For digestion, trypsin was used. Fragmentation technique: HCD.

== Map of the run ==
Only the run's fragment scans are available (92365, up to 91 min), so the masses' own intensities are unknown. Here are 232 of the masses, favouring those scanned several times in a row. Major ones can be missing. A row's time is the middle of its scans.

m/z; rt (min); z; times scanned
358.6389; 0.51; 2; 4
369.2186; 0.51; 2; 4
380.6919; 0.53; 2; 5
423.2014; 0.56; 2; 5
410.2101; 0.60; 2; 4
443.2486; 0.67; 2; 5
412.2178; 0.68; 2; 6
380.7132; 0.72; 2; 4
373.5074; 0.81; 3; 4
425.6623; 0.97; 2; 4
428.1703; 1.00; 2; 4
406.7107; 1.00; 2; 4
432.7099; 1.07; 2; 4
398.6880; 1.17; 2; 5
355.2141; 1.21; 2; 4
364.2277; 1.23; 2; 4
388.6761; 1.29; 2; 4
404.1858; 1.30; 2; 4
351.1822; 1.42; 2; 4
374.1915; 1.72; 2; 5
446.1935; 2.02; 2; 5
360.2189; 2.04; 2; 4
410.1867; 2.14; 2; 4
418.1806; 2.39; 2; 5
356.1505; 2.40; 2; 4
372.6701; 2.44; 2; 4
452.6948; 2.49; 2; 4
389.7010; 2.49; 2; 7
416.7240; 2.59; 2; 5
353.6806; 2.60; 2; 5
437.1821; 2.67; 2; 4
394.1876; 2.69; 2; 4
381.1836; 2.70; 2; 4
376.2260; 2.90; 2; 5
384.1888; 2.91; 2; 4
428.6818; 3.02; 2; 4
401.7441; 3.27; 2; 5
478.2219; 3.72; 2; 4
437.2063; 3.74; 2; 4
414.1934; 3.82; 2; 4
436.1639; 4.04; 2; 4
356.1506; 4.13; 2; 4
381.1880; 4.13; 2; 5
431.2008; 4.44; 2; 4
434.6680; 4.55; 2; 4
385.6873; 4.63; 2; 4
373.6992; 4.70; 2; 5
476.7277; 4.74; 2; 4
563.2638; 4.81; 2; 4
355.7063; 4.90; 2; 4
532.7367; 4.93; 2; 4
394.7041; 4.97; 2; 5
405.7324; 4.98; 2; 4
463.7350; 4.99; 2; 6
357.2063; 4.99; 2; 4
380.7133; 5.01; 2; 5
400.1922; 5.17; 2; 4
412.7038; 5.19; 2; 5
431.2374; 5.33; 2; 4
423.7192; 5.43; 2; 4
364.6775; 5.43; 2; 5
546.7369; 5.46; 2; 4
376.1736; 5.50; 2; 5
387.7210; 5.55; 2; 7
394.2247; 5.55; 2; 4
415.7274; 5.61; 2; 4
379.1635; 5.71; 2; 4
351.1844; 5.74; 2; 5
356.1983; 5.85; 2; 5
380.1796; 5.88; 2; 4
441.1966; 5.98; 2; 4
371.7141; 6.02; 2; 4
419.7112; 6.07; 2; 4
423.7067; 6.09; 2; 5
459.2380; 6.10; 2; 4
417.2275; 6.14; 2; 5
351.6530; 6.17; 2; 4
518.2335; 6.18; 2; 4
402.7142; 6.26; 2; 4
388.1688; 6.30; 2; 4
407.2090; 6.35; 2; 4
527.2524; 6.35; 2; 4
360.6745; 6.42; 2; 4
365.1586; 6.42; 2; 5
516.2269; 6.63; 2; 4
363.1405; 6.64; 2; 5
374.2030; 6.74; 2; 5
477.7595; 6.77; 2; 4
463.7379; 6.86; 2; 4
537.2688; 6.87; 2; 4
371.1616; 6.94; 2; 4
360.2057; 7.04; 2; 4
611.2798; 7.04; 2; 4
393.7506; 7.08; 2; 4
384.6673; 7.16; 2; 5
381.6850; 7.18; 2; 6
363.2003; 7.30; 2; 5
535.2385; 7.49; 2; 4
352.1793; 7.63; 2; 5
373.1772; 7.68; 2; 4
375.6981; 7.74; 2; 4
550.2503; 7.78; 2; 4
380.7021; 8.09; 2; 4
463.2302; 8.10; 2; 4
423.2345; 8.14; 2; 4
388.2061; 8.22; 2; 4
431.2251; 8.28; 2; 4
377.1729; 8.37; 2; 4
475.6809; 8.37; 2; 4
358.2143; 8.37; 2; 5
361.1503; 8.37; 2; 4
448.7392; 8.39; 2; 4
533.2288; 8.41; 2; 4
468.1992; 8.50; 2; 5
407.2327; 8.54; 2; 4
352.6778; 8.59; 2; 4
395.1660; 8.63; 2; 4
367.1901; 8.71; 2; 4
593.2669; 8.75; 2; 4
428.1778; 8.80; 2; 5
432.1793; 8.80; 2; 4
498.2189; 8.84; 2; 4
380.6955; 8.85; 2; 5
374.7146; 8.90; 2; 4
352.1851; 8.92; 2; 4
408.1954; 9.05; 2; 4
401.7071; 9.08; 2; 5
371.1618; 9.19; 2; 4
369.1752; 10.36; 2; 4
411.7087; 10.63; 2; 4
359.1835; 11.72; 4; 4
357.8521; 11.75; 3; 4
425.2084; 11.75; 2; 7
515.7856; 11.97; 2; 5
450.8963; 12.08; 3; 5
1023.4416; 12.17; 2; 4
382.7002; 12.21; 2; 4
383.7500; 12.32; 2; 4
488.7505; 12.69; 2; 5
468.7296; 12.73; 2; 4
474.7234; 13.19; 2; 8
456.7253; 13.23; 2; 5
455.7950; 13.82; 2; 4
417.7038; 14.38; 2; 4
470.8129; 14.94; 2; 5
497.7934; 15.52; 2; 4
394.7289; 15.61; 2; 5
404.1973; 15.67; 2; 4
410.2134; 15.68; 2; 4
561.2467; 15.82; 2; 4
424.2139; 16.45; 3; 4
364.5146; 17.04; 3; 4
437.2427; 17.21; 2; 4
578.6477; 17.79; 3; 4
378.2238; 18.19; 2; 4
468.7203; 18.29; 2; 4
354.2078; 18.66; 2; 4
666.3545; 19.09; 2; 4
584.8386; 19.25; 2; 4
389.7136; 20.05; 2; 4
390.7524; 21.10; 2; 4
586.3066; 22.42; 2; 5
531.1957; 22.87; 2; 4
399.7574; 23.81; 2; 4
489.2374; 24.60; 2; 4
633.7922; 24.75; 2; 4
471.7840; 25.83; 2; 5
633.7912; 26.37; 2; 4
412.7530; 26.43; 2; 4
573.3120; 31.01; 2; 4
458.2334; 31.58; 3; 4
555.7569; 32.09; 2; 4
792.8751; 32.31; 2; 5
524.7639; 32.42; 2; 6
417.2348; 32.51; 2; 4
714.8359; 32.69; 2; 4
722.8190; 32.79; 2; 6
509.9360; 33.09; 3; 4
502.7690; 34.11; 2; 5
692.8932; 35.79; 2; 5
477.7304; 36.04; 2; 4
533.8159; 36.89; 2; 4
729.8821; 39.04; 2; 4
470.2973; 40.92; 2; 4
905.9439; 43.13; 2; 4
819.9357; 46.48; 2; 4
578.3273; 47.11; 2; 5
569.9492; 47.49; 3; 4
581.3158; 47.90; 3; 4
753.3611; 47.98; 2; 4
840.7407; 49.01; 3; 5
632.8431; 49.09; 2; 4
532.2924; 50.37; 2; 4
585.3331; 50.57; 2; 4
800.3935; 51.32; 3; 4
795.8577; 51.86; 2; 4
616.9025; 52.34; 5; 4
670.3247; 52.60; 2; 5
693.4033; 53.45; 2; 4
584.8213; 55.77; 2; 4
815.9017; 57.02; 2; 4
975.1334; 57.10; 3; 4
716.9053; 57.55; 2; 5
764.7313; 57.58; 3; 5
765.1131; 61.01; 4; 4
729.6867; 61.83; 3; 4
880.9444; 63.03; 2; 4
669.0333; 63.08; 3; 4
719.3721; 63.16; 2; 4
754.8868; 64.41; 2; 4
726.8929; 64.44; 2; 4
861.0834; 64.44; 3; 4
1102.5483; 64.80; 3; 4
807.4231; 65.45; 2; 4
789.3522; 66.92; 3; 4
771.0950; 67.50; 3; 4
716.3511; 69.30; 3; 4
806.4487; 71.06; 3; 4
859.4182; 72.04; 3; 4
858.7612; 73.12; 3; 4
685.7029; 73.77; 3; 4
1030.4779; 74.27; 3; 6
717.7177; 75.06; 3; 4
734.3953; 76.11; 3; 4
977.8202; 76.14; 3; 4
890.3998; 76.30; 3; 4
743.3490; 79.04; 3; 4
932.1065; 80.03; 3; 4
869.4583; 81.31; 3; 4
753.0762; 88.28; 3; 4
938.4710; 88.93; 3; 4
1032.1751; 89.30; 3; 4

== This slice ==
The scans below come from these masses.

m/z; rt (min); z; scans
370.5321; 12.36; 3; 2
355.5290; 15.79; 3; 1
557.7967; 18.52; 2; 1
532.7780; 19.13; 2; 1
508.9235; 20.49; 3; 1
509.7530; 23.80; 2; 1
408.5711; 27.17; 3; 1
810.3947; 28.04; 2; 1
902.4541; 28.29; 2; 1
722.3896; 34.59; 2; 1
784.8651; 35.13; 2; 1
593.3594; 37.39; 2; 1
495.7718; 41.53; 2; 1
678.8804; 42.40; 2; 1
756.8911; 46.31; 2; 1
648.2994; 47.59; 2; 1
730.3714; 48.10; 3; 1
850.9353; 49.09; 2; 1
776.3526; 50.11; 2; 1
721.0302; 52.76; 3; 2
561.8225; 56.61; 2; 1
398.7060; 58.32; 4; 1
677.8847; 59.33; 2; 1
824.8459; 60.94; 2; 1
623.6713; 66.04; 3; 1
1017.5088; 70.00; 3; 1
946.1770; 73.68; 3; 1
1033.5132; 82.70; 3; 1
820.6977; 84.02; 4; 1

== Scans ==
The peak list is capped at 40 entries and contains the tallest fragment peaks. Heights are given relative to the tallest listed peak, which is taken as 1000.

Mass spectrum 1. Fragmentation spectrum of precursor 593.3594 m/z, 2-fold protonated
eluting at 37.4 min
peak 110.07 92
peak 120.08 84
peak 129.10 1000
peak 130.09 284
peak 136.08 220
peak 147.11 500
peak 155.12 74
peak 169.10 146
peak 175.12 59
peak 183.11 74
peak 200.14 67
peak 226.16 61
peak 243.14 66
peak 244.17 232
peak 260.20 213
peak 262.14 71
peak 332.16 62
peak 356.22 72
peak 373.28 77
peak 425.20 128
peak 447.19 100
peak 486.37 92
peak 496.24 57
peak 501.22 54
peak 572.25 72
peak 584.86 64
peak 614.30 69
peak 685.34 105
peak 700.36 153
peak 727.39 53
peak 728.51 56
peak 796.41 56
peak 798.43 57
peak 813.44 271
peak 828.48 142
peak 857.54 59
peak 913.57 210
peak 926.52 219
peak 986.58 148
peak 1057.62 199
Call: KAEELELLIK
Confidence in the match: confident, 99%
Also possible: none found
What each peak is:
* 129.10 = y1-H2O
* 130.09 = y1-NH3
* 147.11 = y1
* 183.11 = b2-NH3
* 200.14 = b2
* 243.14 = int. EL
* 260.20 = y2
* 356.22 = int. LEL
* 373.28 = y3
* 486.37 = y4
* 501.22 = int. EELE
* 700.36 = b6
* 796.41 = b7-NH3
* 813.44 = b7
* 857.54 = y7
* 926.52 = b8
* 986.58 = y8
* 1057.62 = y9

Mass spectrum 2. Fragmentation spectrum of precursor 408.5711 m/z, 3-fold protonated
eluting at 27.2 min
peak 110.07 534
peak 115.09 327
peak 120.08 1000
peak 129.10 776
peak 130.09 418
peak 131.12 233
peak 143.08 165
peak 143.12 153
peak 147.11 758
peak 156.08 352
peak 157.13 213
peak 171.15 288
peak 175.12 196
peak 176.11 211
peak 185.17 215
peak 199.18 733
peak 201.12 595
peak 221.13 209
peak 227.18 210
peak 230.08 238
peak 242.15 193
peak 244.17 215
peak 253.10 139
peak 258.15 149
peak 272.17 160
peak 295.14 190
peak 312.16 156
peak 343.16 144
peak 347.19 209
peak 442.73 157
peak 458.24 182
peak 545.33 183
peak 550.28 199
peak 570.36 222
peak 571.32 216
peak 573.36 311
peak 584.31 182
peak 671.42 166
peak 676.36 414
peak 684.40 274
Call: LILAHDIATEK
Confidence in the match: probable, 90%
Also possible: none found
What each peak is:
* 110.07 = immonium H
* 129.10 = y1-H2O
* 130.09 = y1-NH3
* 147.11 = y1
* 199.18 = a2
* 227.18 = b2
* 258.15 = y2-H2O
* 442.73 = y8++
* 676.36 = y6

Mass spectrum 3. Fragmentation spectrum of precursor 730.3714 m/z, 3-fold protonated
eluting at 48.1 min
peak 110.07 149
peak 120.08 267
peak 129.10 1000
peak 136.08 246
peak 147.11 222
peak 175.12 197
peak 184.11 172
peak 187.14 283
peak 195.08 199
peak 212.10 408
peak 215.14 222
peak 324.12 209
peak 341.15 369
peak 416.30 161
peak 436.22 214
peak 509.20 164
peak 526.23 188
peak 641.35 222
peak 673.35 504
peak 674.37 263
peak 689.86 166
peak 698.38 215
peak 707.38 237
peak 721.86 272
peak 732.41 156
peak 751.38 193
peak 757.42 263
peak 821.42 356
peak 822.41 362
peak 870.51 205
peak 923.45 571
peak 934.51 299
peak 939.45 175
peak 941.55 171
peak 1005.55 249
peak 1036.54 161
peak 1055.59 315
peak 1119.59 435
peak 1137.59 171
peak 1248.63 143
Call: IKPDPDN[Deamidated]GTITITDTGIGMTK
Confidence in the match: likely, 75%
Also possible: none found
What each peak is:
* 129.10 = y1-H2O
* 147.11 = y1
* 436.22 = y4
* 707.38 = y7
* 822.41 = y8
* 923.45 = y9
* 939.45 = b9
* 1036.54 = y10
* 1119.59 = y11-H2O
* 1137.59 = y11

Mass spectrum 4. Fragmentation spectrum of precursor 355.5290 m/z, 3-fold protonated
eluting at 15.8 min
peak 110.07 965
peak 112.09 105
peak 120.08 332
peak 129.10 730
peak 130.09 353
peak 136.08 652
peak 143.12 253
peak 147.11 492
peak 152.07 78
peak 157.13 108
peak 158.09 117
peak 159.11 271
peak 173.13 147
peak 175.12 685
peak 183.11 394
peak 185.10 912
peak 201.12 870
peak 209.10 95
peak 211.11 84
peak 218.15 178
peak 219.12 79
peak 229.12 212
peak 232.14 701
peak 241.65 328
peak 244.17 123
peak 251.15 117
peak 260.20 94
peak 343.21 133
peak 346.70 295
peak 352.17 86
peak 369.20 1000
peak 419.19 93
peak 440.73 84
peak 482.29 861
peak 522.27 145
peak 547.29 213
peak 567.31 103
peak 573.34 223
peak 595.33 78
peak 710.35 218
Call: LAGLYKEDR
Confidence in the match: probable, 90%
Also possible: none found
What each peak is:
* 112.09 = immonium R-NH3
* 136.08 = immonium Y
* 157.13 = a2
* 158.09 = y1-NH3
* 175.12 = y1
* 419.19 = y3
* 440.73 = y7++
* 547.29 = y4
* 710.35 = y5

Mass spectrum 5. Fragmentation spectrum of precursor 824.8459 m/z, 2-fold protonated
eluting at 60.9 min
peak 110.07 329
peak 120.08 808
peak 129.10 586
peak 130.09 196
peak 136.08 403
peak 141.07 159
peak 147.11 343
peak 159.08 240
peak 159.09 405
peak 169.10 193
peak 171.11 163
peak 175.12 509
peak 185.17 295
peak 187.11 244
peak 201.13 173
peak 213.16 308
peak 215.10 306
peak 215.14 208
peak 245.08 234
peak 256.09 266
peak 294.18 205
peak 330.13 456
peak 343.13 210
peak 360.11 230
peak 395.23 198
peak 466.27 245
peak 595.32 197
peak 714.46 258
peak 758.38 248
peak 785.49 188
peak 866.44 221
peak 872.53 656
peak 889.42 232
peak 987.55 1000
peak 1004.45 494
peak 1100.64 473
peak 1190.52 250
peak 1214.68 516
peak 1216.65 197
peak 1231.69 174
Call: VDDEWDMYEATFK
Confidence in the match: confident, 99%
Also possible: none found
What each peak is:
* 120.08 = immonium F
* 129.10 = y1-H2O
* 130.09 = y1-NH3
* 136.08 = immonium Y
* 147.11 = y1
* 159.09 = immonium W
* 187.11 = a2
* 215.10 = b2
* 245.08 = int. DE
* 294.18 = y2
* 330.13 = b3
* 360.11 = int. DDE
* 395.23 = y3
* 466.27 = y4
* 595.32 = y5
* 758.38 = y6
* 889.42 = y7
* 1004.45 = y8
* 1190.52 = y9
Apparently also in the isolation window: ASDSANLDSAAELLLR (2+, m/z 823.42): b2 159.08, y1 175.12, y6 714.46, y7 785.49, y8 872.53, y9 987.55, y10 1100.64, y11 1214.68

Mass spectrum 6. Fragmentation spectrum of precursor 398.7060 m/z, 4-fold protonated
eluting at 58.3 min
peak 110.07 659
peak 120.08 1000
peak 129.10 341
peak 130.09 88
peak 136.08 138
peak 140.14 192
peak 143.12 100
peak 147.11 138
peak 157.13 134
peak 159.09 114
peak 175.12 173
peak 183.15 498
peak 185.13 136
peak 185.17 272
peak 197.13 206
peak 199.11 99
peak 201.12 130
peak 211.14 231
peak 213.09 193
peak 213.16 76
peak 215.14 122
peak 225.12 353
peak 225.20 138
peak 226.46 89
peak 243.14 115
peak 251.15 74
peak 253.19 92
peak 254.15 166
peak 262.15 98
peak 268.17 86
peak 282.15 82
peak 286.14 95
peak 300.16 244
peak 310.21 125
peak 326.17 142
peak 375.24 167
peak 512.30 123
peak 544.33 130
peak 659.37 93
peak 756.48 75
Call: PIPEHMDIFHLSR
Confidence in the match: probable, 90%
Also possible: none found
What each peak is:
* 110.07 = immonium H
* 120.08 = immonium F
* 175.12 = y1
* 183.15 = a2
* 201.12 = int. LS
* 211.14 = b2
* 251.15 = int. HL
* 262.15 = y2
* 375.24 = y3
* 512.30 = y4
* 659.37 = y5

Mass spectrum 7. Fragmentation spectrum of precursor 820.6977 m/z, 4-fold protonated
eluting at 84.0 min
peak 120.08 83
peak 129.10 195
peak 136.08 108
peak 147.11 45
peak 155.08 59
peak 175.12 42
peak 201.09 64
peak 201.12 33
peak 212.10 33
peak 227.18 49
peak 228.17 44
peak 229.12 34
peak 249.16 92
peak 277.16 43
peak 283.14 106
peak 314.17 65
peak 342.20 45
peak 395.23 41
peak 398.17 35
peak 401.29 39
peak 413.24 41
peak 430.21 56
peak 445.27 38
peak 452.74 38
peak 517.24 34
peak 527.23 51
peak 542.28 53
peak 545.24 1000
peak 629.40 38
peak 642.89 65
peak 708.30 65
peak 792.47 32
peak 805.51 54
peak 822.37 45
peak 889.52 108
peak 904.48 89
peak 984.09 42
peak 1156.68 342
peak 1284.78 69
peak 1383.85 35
Call: EALVELQADESEGADILLVKPGLPYLDIIR
Confidence in the match: probable, 90%
Also possible: none found
What each peak is:
* 136.08 = immonium Y
* 175.12 = y1
* 201.09 = b2
* 314.17 = b3
* 342.20 = int. LVE
* 395.23 = b4-H2O
* 401.29 = y3
* 413.24 = b4
* 445.27 = y7++
* 542.28 = b5
* 629.40 = y5
* 642.89 = y11++
* 792.47 = y6
* 805.51 = y14++
* 889.52 = y7
* 1156.68 = y10
* 1284.78 = y11
* 1383.85 = y12

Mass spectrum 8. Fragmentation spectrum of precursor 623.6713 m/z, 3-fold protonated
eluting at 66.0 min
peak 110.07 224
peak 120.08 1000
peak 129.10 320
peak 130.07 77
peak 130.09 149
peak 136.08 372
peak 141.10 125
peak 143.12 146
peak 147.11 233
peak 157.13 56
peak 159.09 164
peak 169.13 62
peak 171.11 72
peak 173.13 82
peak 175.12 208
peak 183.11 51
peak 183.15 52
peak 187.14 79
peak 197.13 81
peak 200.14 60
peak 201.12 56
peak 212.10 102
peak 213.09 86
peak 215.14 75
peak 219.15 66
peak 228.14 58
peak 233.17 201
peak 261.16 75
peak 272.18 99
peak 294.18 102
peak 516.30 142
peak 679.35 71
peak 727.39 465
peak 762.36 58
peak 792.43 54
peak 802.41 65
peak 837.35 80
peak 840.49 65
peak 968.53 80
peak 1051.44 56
Call: VFQEIQGVQLPNPFPR
Confidence in the match: probable, 90%
Also possible: none found
What each peak is:
* 120.08 = immonium F
* 175.12 = y1
* 219.15 = a2
* 272.18 = y2
* 516.30 = y4
* 727.39 = y6
* 802.41 = b7
* 968.53 = y8

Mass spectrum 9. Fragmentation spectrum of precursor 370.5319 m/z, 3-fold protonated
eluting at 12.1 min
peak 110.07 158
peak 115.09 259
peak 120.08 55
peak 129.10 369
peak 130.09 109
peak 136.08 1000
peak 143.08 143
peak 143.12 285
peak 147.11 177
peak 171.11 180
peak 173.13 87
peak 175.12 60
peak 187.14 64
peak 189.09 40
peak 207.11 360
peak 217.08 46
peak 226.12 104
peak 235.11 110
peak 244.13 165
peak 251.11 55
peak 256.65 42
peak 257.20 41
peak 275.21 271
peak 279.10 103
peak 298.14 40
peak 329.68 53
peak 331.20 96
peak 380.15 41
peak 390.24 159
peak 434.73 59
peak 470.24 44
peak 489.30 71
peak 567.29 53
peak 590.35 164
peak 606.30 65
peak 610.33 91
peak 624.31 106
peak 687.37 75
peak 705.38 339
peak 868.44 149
Call: VAAYDTVDKK
Confidence in the match: confident, 99%
Also possible: none found
What each peak is:
* 115.09 = int. AA-CO
* 129.10 = y1-H2O
* 130.09 = y1-NH3
* 136.08 = immonium Y
* 143.08 = int. AA
* 143.12 = a2
* 147.11 = y1
* 171.11 = b2
* 189.09 = int. DT-CO
* 207.11 = int. AY-CO
* 217.08 = int. DT
* 235.11 = int. AY
* 244.13 = int. DK
* 251.11 = int. YD-CO
* 257.20 = y2-H2O
* 275.21 = y2
* 279.10 = int. YD
* 380.15 = int. YDT
* 390.24 = y3
* 434.73 = y7++
* 470.24 = y8++
* 489.30 = y4
* 590.35 = y5
* 687.37 = y6-H2O
* 705.38 = y6
* 868.44 = y7

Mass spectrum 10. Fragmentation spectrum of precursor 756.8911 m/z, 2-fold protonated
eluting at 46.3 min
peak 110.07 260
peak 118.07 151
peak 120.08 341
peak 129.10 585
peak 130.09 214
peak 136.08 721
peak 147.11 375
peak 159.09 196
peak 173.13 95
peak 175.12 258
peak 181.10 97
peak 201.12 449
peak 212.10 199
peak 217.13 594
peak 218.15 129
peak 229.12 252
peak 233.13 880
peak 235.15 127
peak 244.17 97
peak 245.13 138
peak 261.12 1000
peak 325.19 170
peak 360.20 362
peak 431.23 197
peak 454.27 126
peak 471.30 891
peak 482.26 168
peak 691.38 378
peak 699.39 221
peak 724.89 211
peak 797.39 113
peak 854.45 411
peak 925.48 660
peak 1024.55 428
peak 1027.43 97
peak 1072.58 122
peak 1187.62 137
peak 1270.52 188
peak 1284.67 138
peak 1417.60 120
Call: VEPYVAYGYPNLK
Confidence in the match: confident, 99%
Also possible: none found
What each peak is:
* 129.10 = y1-H2O
* 130.09 = y1-NH3
* 136.08 = immonium Y
* 147.11 = y1
* 201.12 = a2
* 212.10 = int. PN
* 229.12 = b2
* 233.13 = int. PY-CO
* 261.12 = int. PY
* 325.19 = int. PNL
* 431.23 = int. PYVA
* 454.27 = y4-NH3
* 471.30 = y4
* 691.38 = y6
* 854.45 = y7
* 925.48 = y8
* 1024.55 = y9
* 1187.62 = y10
* 1284.67 = y11

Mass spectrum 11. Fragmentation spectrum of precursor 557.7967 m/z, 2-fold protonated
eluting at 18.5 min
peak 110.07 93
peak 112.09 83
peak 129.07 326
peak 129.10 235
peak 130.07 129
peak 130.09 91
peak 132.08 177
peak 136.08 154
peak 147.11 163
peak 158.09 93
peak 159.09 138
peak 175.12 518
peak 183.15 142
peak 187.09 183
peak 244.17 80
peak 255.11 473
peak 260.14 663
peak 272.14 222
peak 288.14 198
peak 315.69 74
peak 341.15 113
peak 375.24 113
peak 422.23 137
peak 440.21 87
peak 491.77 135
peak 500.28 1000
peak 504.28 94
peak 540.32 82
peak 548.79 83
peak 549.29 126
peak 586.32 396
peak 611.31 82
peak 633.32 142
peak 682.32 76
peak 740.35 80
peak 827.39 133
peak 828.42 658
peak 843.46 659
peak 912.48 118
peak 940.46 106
Call: DRPIEESLR
Confidence in the match: confident, 99%
Also possible: none found
What each peak is:
* 112.09 = immonium R-NH3
* 158.09 = y1-NH3
* 175.12 = y1
* 255.11 = b2-NH3
* 272.14 = b2
* 375.24 = y3
* 422.23 = y7++
* 491.77 = y8-NH3++
* 500.28 = y8++
* 504.28 = y4
* 548.79 = precursor-H2O++
* 549.29 = precursor-NH3++
* 611.31 = b5
* 633.32 = y5
* 740.35 = b6
* 827.39 = b7
* 843.46 = y7

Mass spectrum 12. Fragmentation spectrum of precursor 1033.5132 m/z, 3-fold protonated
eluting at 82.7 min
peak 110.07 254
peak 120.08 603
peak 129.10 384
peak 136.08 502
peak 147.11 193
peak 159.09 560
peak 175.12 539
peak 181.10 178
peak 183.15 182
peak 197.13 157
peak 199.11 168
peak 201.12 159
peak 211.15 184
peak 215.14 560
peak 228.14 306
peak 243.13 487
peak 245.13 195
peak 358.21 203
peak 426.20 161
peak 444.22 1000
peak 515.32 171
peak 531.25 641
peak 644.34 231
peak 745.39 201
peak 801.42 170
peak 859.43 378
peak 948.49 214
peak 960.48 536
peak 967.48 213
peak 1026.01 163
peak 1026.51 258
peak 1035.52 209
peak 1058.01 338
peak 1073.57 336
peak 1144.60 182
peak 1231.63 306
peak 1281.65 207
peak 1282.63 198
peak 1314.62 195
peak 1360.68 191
Call: TTTGTPFLFPTTGTGAWESALTNTLSPGDR as its M+1 isotope
Confidence in the match: probable, 90%
Also possible: none found
What each peak is:
* 120.08 = immonium F
* 159.09 = immonium W
* 175.12 = y1
* 181.10 = int. TP-H2O
* 197.13 = int. LT-H2O
* 199.11 = int. TP
* 201.12 = int. LS
* 215.14 = int. LT
* 245.13 = int. PF
* 358.21 = int. PFL
* 444.22 = y4
* 531.25 = y5
* 644.34 = y6
* 745.39 = y7
* 801.42 = b8-H2O
* 859.43 = y8
* 948.49 = b9-H2O
* 960.48 = y9
* 1058.01 = y21-NH3++
* 1073.57 = y10
* 1144.60 = y11
* 1231.63 = y12
* 1360.68 = y13

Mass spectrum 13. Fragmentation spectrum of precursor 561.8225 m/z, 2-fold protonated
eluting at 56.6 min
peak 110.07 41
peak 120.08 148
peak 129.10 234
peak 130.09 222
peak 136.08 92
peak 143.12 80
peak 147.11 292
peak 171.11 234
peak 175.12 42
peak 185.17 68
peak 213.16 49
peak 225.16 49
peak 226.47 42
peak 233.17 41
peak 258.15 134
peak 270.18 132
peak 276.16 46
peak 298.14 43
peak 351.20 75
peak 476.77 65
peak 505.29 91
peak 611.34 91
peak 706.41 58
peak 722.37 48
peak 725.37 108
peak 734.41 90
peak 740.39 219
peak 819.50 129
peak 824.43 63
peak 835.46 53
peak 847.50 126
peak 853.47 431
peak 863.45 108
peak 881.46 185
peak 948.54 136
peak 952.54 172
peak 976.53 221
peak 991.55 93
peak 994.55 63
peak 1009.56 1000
Call: IGVIESLLEK, carrying a sodium ion in place of a proton (+21.982 Da) at an undetermined site
Confidence in the match: probable, 90%
Also possible: none found
What each peak is:
* 129.10 = y1-H2O
* 130.09 = y1-NH3
* 143.12 = a2
* 147.11 = y1
* 171.11 = b2
* 185.17 = int. VI-CO
* 213.16 = int. VI
* 258.15 = y2-H2O
* 270.18 = b3
* 276.16 = y2
* 476.77 = y8++
* 505.29 = y9++
* 722.37 = y6-H2O
* 734.41 = b7
* 740.39 = y6
* 819.50 = a8
* 835.46 = y7-H2O
* 847.50 = b8
* 853.47 = y7
* 948.54 = a9
* 952.54 = y8
* 976.53 = b9
* 991.55 = y9-H2O
* 1009.56 = y9

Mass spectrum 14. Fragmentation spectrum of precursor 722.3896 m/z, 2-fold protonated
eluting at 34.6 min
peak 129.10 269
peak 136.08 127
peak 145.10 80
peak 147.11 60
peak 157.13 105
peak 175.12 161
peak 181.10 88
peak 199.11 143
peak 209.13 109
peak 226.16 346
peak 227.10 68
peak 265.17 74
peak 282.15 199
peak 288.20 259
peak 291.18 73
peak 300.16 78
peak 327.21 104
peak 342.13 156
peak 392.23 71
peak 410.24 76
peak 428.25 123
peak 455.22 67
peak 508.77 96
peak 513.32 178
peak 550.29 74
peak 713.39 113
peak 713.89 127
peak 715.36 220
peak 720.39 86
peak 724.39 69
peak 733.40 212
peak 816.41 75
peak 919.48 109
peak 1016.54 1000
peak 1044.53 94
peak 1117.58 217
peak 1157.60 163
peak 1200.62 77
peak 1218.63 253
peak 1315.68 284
Call: KPTTPWGYPALGR
Confidence in the match: confident, 99%
Also possible: none found
What each peak is:
* 136.08 = immonium Y
* 175.12 = y1
* 181.10 = int. PT-H2O
* 199.11 = int. PT
* 209.13 = b2-NH3
* 226.16 = b2
* 282.15 = int. PTT-H2O
* 300.16 = int. PTT
* 327.21 = b3
* 410.24 = b4-H2O
* 428.25 = b4
* 508.77 = y9++
* 513.32 = y5
* 713.39 = precursor-H2O++
* 713.89 = precursor-H2O++ iso1
* 733.40 = y7
* 919.48 = y8
* 1016.54 = y9
* 1117.58 = y10
* 1200.62 = y11-H2O
* 1218.63 = y11
* 1315.68 = y12

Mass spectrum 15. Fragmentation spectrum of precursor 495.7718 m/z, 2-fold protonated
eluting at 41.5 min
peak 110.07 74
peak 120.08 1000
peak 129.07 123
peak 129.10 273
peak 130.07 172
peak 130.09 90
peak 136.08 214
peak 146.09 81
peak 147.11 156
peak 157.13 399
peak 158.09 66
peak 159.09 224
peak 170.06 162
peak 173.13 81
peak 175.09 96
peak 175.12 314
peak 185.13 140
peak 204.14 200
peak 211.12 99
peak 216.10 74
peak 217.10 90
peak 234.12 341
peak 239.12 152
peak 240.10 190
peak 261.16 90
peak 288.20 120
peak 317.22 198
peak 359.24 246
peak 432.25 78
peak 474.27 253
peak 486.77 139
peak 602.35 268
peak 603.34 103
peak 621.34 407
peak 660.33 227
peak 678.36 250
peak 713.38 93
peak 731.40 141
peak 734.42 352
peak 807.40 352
Call: QQLFDALR
Confidence in the match: confident, 99%
Also possible: none found
What each peak is:
* 120.08 = immonium F
* 158.09 = y1-NH3
* 175.12 = y1
* 239.12 = b2-H2O
* 240.10 = b2-NH3
* 288.20 = y2
* 359.24 = y3
* 474.27 = y4
* 486.77 = precursor-H2O++
* 621.34 = y5
* 734.42 = y6

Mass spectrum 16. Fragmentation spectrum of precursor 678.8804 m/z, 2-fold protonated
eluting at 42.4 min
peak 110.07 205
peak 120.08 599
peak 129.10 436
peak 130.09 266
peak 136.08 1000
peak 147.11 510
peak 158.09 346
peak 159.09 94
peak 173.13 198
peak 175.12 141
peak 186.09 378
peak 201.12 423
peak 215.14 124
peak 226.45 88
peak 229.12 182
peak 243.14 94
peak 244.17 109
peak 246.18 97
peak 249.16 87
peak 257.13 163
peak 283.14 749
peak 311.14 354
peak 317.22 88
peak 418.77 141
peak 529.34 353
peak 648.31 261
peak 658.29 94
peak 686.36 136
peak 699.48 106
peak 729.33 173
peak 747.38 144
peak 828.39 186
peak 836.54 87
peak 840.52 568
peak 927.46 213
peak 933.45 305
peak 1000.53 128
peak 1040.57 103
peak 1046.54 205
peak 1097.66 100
Call: DIYEHAVVLAVK
Confidence in the match: confident, 99%
Also possible: none found
What each peak is:
* 110.07 = immonium H
* 129.10 = y1-H2O
* 130.09 = y1-NH3
* 136.08 = immonium Y
* 147.11 = y1
* 201.12 = a2
* 229.12 = b2
* 246.18 = y2
* 317.22 = y3
* 418.77 = y8++
* 658.29 = b5
* 699.48 = y7
* 729.33 = b6
* 828.39 = b7
* 836.54 = y8
* 927.46 = b8

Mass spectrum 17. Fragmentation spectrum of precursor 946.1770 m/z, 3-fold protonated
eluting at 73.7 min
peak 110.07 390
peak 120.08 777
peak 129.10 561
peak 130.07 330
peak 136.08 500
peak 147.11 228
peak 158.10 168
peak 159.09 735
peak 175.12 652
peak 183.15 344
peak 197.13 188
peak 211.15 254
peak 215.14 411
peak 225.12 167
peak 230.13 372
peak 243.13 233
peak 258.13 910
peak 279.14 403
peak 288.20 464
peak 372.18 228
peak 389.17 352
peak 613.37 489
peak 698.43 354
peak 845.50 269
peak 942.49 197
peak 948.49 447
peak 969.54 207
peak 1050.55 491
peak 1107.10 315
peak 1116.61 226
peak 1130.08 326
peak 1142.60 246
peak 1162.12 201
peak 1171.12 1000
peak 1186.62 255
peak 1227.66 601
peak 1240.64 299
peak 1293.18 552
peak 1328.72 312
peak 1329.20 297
Call: GFVSVHLSIGDQPLAAQFQEVPLDLR
Confidence in the match: possible, 60%
Also possible: none found
What each peak is:
* 110.07 = immonium H
* 120.08 = immonium F
* 175.12 = y1
* 288.20 = y2
* 613.37 = y5
* 969.54 = y8
* 1116.61 = y9
* 1240.64 = b12

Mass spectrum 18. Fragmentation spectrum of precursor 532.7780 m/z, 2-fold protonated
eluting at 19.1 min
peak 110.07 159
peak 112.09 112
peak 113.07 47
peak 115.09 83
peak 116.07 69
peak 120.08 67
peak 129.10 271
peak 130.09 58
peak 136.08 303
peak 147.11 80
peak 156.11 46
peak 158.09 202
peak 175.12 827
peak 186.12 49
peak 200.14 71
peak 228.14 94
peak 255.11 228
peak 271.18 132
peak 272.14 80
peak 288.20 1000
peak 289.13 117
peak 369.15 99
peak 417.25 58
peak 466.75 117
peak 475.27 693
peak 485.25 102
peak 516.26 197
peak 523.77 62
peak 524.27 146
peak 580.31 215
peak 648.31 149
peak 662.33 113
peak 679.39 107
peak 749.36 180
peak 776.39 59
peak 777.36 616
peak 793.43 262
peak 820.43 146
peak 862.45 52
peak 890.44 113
Call: DRNVYELR
Confidence in the match: confident, 99%
Also possible: none found
What each peak is:
* 112.09 = immonium R-NH3
* 136.08 = immonium Y
* 158.09 = y1-NH3
* 175.12 = y1
* 255.11 = b2-NH3
* 271.18 = y2-NH3
* 272.14 = b2
* 288.20 = y2
* 369.15 = b3-NH3
* 417.25 = y3
* 466.75 = y7-NH3++
* 475.27 = y7++
* 485.25 = b4
* 523.77 = precursor-H2O++
* 524.27 = precursor-NH3++
* 580.31 = y4
* 648.31 = b5
* 679.39 = y5
* 749.36 = a6
* 776.39 = y6-NH3
* 777.36 = b6
* 793.43 = y6
* 862.45 = a7
* 890.44 = b7

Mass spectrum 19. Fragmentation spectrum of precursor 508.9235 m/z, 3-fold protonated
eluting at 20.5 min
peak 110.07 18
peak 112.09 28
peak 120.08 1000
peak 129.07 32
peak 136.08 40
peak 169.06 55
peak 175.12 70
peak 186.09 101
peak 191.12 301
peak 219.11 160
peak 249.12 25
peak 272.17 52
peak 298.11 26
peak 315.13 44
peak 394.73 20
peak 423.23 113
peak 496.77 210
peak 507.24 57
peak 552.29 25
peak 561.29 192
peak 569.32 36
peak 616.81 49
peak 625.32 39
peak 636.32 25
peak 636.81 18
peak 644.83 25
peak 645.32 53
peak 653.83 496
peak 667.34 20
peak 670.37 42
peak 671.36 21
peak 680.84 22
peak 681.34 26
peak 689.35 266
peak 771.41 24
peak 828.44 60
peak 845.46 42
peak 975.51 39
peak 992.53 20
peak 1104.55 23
Call: FAGQEFGTTTGRPR
Confidence in the match: confident, 99%
Also possible: none found
What each peak is:
* 112.09 = immonium R-NH3
* 120.08 = immonium F
* 129.07 = int. AG
* 175.12 = y1
* 186.09 = int. GQ
* 191.12 = a2
* 219.11 = b2
* 272.17 = y2
* 315.13 = int. GQE
* 394.73 = y7++
* 423.23 = y8++
* 496.77 = y9++
* 552.29 = y10-H2O++
* 561.29 = y10++
* 569.32 = y5-NH3
* 616.81 = y11-NH3++
* 625.32 = y11++
* 644.83 = y12-H2O++
* 645.32 = y12-NH3++
* 653.83 = y12++
* 670.37 = y6-NH3
* 689.35 = y13++
* 771.41 = y7-NH3
* 828.44 = y8-NH3
* 845.46 = y8
* 975.51 = y9-NH3
* 992.53 = y9
* 1104.55 = y10-NH3

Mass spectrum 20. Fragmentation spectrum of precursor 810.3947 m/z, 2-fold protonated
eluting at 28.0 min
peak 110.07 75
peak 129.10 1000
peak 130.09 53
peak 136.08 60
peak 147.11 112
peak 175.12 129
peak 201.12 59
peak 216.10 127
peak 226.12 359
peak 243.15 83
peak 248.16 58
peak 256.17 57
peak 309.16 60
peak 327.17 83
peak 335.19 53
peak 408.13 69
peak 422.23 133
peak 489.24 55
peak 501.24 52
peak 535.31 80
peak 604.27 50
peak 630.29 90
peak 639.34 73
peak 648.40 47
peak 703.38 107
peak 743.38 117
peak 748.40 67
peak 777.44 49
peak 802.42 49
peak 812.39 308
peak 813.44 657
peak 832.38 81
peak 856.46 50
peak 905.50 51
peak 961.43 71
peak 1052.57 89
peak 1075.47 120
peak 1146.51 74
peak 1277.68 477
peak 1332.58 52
Call: ALAIYSPHEGGYEGR
Confidence in the match: possible, 45%
Also possible: AIAIYSPHEGGYEGR (unlikely, 15%)
I/L variants: identical fragment masses.
What each peak is for the first candidate:
* 110.07 = immonium H
* 136.08 = immonium Y
* 175.12 = y1
* 256.17 = b3
Apparently also in the isolation window: TNKPQFQEIISSTK (2+, m/z 810.93): y1 147.11, b2 216.10, y2 248.16, y3 335.19, y4 422.23, y5 535.31, y7 777.44, y9 1052.57, y11 1277.68

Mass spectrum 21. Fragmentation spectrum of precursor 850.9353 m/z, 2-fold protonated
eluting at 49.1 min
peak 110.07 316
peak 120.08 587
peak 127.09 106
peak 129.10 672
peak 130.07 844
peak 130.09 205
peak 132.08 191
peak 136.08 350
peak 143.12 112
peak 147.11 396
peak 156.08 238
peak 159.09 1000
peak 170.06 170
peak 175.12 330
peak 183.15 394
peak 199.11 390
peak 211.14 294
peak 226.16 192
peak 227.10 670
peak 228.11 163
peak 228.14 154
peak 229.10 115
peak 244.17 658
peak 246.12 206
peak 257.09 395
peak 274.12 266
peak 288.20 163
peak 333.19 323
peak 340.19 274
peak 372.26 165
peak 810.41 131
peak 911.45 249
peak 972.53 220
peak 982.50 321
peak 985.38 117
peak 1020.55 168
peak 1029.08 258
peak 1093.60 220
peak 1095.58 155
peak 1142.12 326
Call: unidentified

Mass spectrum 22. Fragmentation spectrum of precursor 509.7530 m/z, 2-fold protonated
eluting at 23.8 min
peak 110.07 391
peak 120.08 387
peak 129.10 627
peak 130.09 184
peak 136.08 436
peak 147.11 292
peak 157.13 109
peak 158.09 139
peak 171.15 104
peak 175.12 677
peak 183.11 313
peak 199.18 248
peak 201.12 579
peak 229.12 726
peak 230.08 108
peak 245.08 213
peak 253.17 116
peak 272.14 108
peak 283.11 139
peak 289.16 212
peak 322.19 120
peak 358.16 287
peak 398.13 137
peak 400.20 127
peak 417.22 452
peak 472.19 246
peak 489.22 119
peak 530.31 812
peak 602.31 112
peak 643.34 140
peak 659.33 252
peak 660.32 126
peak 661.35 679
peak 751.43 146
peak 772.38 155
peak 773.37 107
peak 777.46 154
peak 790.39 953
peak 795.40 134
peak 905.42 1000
Call: LDEMLQNR
Confidence in the match: confident, 99%
Also possible: none found
What each peak is:
* 158.09 = y1-NH3
* 175.12 = y1
* 201.12 = a2
* 229.12 = b2
* 245.08 = int. DE
* 272.14 = y2-NH3
* 289.16 = y2
* 358.16 = b3
* 400.20 = y3-NH3
* 417.22 = y3
* 530.31 = y4
* 661.35 = y5
* 772.38 = y6-H2O
* 773.37 = y6-NH3
* 790.39 = y6
* 905.42 = y7

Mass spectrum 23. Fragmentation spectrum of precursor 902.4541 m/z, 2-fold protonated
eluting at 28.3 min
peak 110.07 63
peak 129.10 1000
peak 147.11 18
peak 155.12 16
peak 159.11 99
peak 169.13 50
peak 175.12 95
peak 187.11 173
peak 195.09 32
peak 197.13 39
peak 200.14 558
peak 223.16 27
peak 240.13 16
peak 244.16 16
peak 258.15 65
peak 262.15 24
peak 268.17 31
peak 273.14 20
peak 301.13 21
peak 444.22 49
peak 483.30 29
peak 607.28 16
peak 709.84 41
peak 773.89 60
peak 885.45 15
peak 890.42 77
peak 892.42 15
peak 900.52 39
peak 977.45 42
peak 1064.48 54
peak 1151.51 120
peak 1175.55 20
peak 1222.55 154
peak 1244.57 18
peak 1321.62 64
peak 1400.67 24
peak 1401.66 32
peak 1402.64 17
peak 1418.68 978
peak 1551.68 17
Call: TVGKPVASSSPWYGPDR
Confidence in the match: likely, 75%
Also possible: none found
What each peak is:
* 169.13 = int. PV-CO
* 175.12 = y1
* 197.13 = int. PV
* 240.13 = b3-H2O
* 258.15 = b3
* 268.17 = int. PVA
* 444.22 = y4
* 483.30 = b5
* 607.28 = y5
* 709.84 = y13++
* 773.89 = y14++
* 890.42 = y7
* 977.45 = y8
* 1064.48 = y9
* 1151.51 = y10
* 1222.55 = y11
* 1321.62 = y12
* 1401.66 = y13-NH3
* 1418.68 = y13

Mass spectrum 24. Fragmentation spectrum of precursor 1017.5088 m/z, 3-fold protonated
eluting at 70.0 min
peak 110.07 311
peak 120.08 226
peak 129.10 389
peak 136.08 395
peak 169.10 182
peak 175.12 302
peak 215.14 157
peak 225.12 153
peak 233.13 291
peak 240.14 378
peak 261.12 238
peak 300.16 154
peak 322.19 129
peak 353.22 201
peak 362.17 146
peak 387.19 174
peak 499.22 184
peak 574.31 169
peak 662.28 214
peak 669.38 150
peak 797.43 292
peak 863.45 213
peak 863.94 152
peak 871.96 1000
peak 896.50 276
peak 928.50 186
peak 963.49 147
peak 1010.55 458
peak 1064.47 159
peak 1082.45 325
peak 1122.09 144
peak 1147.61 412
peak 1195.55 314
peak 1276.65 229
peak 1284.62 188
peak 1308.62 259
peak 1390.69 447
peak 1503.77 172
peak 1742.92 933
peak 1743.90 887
Call: YPTANDFGSEIIPAAINEHNVQAYIFR
Confidence in the match: confident, 99%
Also possible: none found
What each peak is:
* 110.07 = immonium H
* 120.08 = immonium F
* 136.08 = immonium Y
* 169.10 = int. PA
* 175.12 = y1
* 233.13 = a2
* 240.14 = int. PAA
* 261.12 = b2
* 322.19 = y2
* 353.22 = int. IPAA
* 362.17 = b3
* 387.19 = int. GSEI
* 499.22 = int. PTAND
* 574.31 = y9++
* 662.28 = b6
* 669.38 = y5
* 797.43 = y6
* 871.96 = y15++
* 896.50 = y7
* 928.50 = y16++
* 1010.55 = y8
* 1082.45 = b10
* 1147.61 = y9
* 1276.65 = y10
* 1308.62 = b12
* 1390.69 = y11
* 1503.77 = y12
* 1742.92 = y15

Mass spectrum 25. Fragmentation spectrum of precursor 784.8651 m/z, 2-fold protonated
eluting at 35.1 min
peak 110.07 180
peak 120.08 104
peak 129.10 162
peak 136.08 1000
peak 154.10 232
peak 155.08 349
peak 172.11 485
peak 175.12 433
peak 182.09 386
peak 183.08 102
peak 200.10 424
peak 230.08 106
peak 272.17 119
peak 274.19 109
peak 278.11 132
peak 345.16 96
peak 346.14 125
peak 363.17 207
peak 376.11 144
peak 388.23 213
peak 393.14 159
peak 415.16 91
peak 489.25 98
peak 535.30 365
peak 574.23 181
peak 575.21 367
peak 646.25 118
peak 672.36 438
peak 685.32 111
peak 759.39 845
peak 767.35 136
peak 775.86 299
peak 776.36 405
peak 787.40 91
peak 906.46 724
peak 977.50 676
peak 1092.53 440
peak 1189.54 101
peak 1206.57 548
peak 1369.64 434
Call: QAYNDAFSHFNVR
Confidence in the match: confident, 99%
Also possible: none found
What each peak is:
* 110.07 = immonium H
* 120.08 = immonium F
* 136.08 = immonium Y
* 172.11 = a2
* 175.12 = y1
* 182.09 = b2-H2O
* 183.08 = b2-NH3
* 200.10 = b2
* 230.08 = int. ND
* 274.19 = y2
* 278.11 = int. YN
* 345.16 = b3-H2O
* 346.14 = b3-NH3
* 363.17 = b3
* 388.23 = y3
* 393.14 = int. YND
* 489.25 = y8++
* 535.30 = y4
* 574.23 = b5-H2O
* 575.21 = b5-NH3
* 646.25 = b6-NH3
* 672.36 = y5
* 685.32 = y11++
* 759.39 = y6
* 775.86 = precursor-H2O++
* 776.36 = precursor-NH3++
* 906.46 = y7
* 977.50 = y8
* 1092.53 = y9
* 1189.54 = y10-NH3
* 1206.57 = y10
* 1369.64 = y11

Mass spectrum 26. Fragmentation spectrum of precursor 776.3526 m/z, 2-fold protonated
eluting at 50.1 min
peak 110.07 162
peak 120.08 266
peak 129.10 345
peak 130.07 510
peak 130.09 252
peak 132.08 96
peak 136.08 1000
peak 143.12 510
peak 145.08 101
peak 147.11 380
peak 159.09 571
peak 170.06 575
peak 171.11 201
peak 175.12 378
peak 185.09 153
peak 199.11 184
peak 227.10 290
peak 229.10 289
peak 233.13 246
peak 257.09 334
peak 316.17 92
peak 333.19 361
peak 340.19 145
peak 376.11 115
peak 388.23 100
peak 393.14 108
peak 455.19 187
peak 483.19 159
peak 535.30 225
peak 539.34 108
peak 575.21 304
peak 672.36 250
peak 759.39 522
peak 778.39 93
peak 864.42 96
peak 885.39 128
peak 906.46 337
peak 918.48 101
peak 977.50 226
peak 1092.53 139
Against scan 25, this peptide measures about 17.02 Da lighter. Recurring here: that scan's y1, y3, y4, y5, y6, y7, y8 and y9.
Call: [Gln->pyro-Glu]-QAYNDAFSHFNVR
Confidence in the match: confident, 99%
Also possible: none found
What each peak is:
* 110.07 = immonium H
* 120.08 = immonium F
* 136.08 = immonium Y
* 175.12 = y1
* 388.23 = y3
* 393.14 = int. YND
* 535.30 = y4
* 575.21 = b5
* 672.36 = y5
* 759.39 = y6
* 906.46 = y7
* 977.50 = y8
* 1092.53 = y9

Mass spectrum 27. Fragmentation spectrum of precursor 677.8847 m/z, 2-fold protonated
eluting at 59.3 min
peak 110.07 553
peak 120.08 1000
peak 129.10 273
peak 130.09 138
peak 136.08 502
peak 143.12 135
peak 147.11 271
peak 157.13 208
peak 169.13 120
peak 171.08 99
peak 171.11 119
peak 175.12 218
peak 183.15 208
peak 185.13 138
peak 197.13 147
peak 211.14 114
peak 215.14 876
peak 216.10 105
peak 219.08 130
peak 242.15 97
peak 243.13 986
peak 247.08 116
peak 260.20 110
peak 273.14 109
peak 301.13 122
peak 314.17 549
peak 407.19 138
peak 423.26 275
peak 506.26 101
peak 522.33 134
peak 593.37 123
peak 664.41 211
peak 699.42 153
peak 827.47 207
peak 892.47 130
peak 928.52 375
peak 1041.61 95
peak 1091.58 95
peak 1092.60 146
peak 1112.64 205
Call: LEALTYAAVYLK
Confidence in the match: confident, 99%
Also possible: none found
What each peak is:
* 129.10 = y1-H2O
* 130.09 = y1-NH3
* 136.08 = immonium Y
* 143.12 = int. AV-CO
* 147.11 = y1
* 157.13 = int. AL-CO
* 171.11 = int. AV
* 185.13 = int. AL
* 215.14 = a2
* 242.15 = int. AAV
* 243.13 = b2
* 260.20 = y2
* 314.17 = b3
* 407.19 = int. TYAA
* 423.26 = y3
* 522.33 = y4
* 593.37 = y5
* 664.41 = y6
* 827.47 = y7
* 928.52 = y8
* 1041.61 = y9
* 1112.64 = y10

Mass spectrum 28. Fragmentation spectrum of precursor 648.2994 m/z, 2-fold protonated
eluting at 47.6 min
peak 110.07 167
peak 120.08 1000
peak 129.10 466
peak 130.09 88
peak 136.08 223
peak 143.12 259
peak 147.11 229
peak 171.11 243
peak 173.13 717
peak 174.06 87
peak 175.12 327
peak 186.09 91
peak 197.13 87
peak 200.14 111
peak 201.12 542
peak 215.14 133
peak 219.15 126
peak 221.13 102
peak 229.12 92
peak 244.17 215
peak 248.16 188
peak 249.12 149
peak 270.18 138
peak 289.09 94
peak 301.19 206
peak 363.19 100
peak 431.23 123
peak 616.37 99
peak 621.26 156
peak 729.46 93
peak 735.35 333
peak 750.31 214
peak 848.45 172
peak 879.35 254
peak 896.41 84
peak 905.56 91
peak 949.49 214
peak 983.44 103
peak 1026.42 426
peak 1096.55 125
Call: GLVFEEAMEDR
Confidence in the match: confident, 99%
Also possible: none found
What each peak is:
* 120.08 = immonium F
* 143.12 = a2
* 171.11 = b2
* 175.12 = y1
* 270.18 = b3
* 621.26 = y5
* 750.31 = y6
* 879.35 = y7
* 1026.42 = y8
Apparently also in the isolation window: SLFTISGEVDTK (2+, m/z 648.84): y1 147.11, b2 201.12, y2 248.16, y3 363.19, y7 735.35, y8 848.45, y9 949.49, y10 1096.55

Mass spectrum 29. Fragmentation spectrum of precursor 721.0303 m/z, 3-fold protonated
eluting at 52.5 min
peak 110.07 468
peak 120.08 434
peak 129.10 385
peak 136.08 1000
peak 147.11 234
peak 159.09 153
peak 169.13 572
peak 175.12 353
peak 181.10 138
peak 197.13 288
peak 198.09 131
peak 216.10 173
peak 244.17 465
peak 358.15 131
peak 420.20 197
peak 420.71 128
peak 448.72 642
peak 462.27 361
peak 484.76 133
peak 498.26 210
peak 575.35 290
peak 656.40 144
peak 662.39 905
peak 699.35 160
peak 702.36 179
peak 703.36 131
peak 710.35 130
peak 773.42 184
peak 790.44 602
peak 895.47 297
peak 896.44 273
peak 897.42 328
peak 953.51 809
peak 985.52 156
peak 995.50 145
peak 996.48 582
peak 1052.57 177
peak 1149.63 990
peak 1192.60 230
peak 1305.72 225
Call: QGWDLVVGNLGDSRAVM[Oxidation]ATR
Confidence in the match: unlikely, 25%
Also possible: none found
What each peak is:
* 159.09 = immonium W
* 175.12 = y1
* 699.35 = b6
* 895.47 = y17++
* 1192.60 = y11

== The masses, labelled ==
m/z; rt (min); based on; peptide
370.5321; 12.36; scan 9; VAAYDTVDKK
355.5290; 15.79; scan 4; LAGLYKEDR
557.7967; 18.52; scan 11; DRPIEESLR
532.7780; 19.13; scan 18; DRNVYELR
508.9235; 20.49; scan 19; FAGQEFGTTTGRPR
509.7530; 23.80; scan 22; LDEMLQNR
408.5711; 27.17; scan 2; LILAHDIATEK
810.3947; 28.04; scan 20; ALAIYSPHEGGYEGR (only a guess)
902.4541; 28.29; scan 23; TVGKPVASSSPWYGPDR (uncertain)
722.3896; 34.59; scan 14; KPTTPWGYPALGR
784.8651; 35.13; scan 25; QAYNDAFSHFNVR
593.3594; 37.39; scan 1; KAEELELLIK
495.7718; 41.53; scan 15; QQLFDALR
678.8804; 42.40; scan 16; DIYEHAVVLAVK
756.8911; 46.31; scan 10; VEPYVAYGYPNLK
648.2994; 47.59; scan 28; GLVFEEAMEDR
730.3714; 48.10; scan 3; IKPDPDN[Deamidated]GTITITDTGIGMTK (uncertain)
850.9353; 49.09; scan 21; unknown
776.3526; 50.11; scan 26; [Gln->pyro-Glu]-QAYNDAFSHFNVR
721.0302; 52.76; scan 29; QGWDLVVGNLGDSRAVM[Oxidation]ATR (only a guess)
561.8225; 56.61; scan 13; IGVIESLLEK and a sodium ion in place of a proton (+21.982 Da), position not fixed by the fragments
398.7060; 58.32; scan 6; PIPEHMDIFHLSR
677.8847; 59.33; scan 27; LEALTYAAVYLK
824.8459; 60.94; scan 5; VDDEWDMYEATFK
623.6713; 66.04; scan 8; VFQEIQGVQLPNPFPR
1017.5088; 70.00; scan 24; YPTANDFGSEIIPAAINEHNVQAYIFR
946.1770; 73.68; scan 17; GFVSVHLSIGDQPLAAQFQEVPLDLR (uncertain)
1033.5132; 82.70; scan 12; TTTGTPFLFPTTGTGAWESALTNTLSPGDR as its M+1 isotope
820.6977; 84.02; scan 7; EALVELQADESEGADILLVKPGLPYLDIIR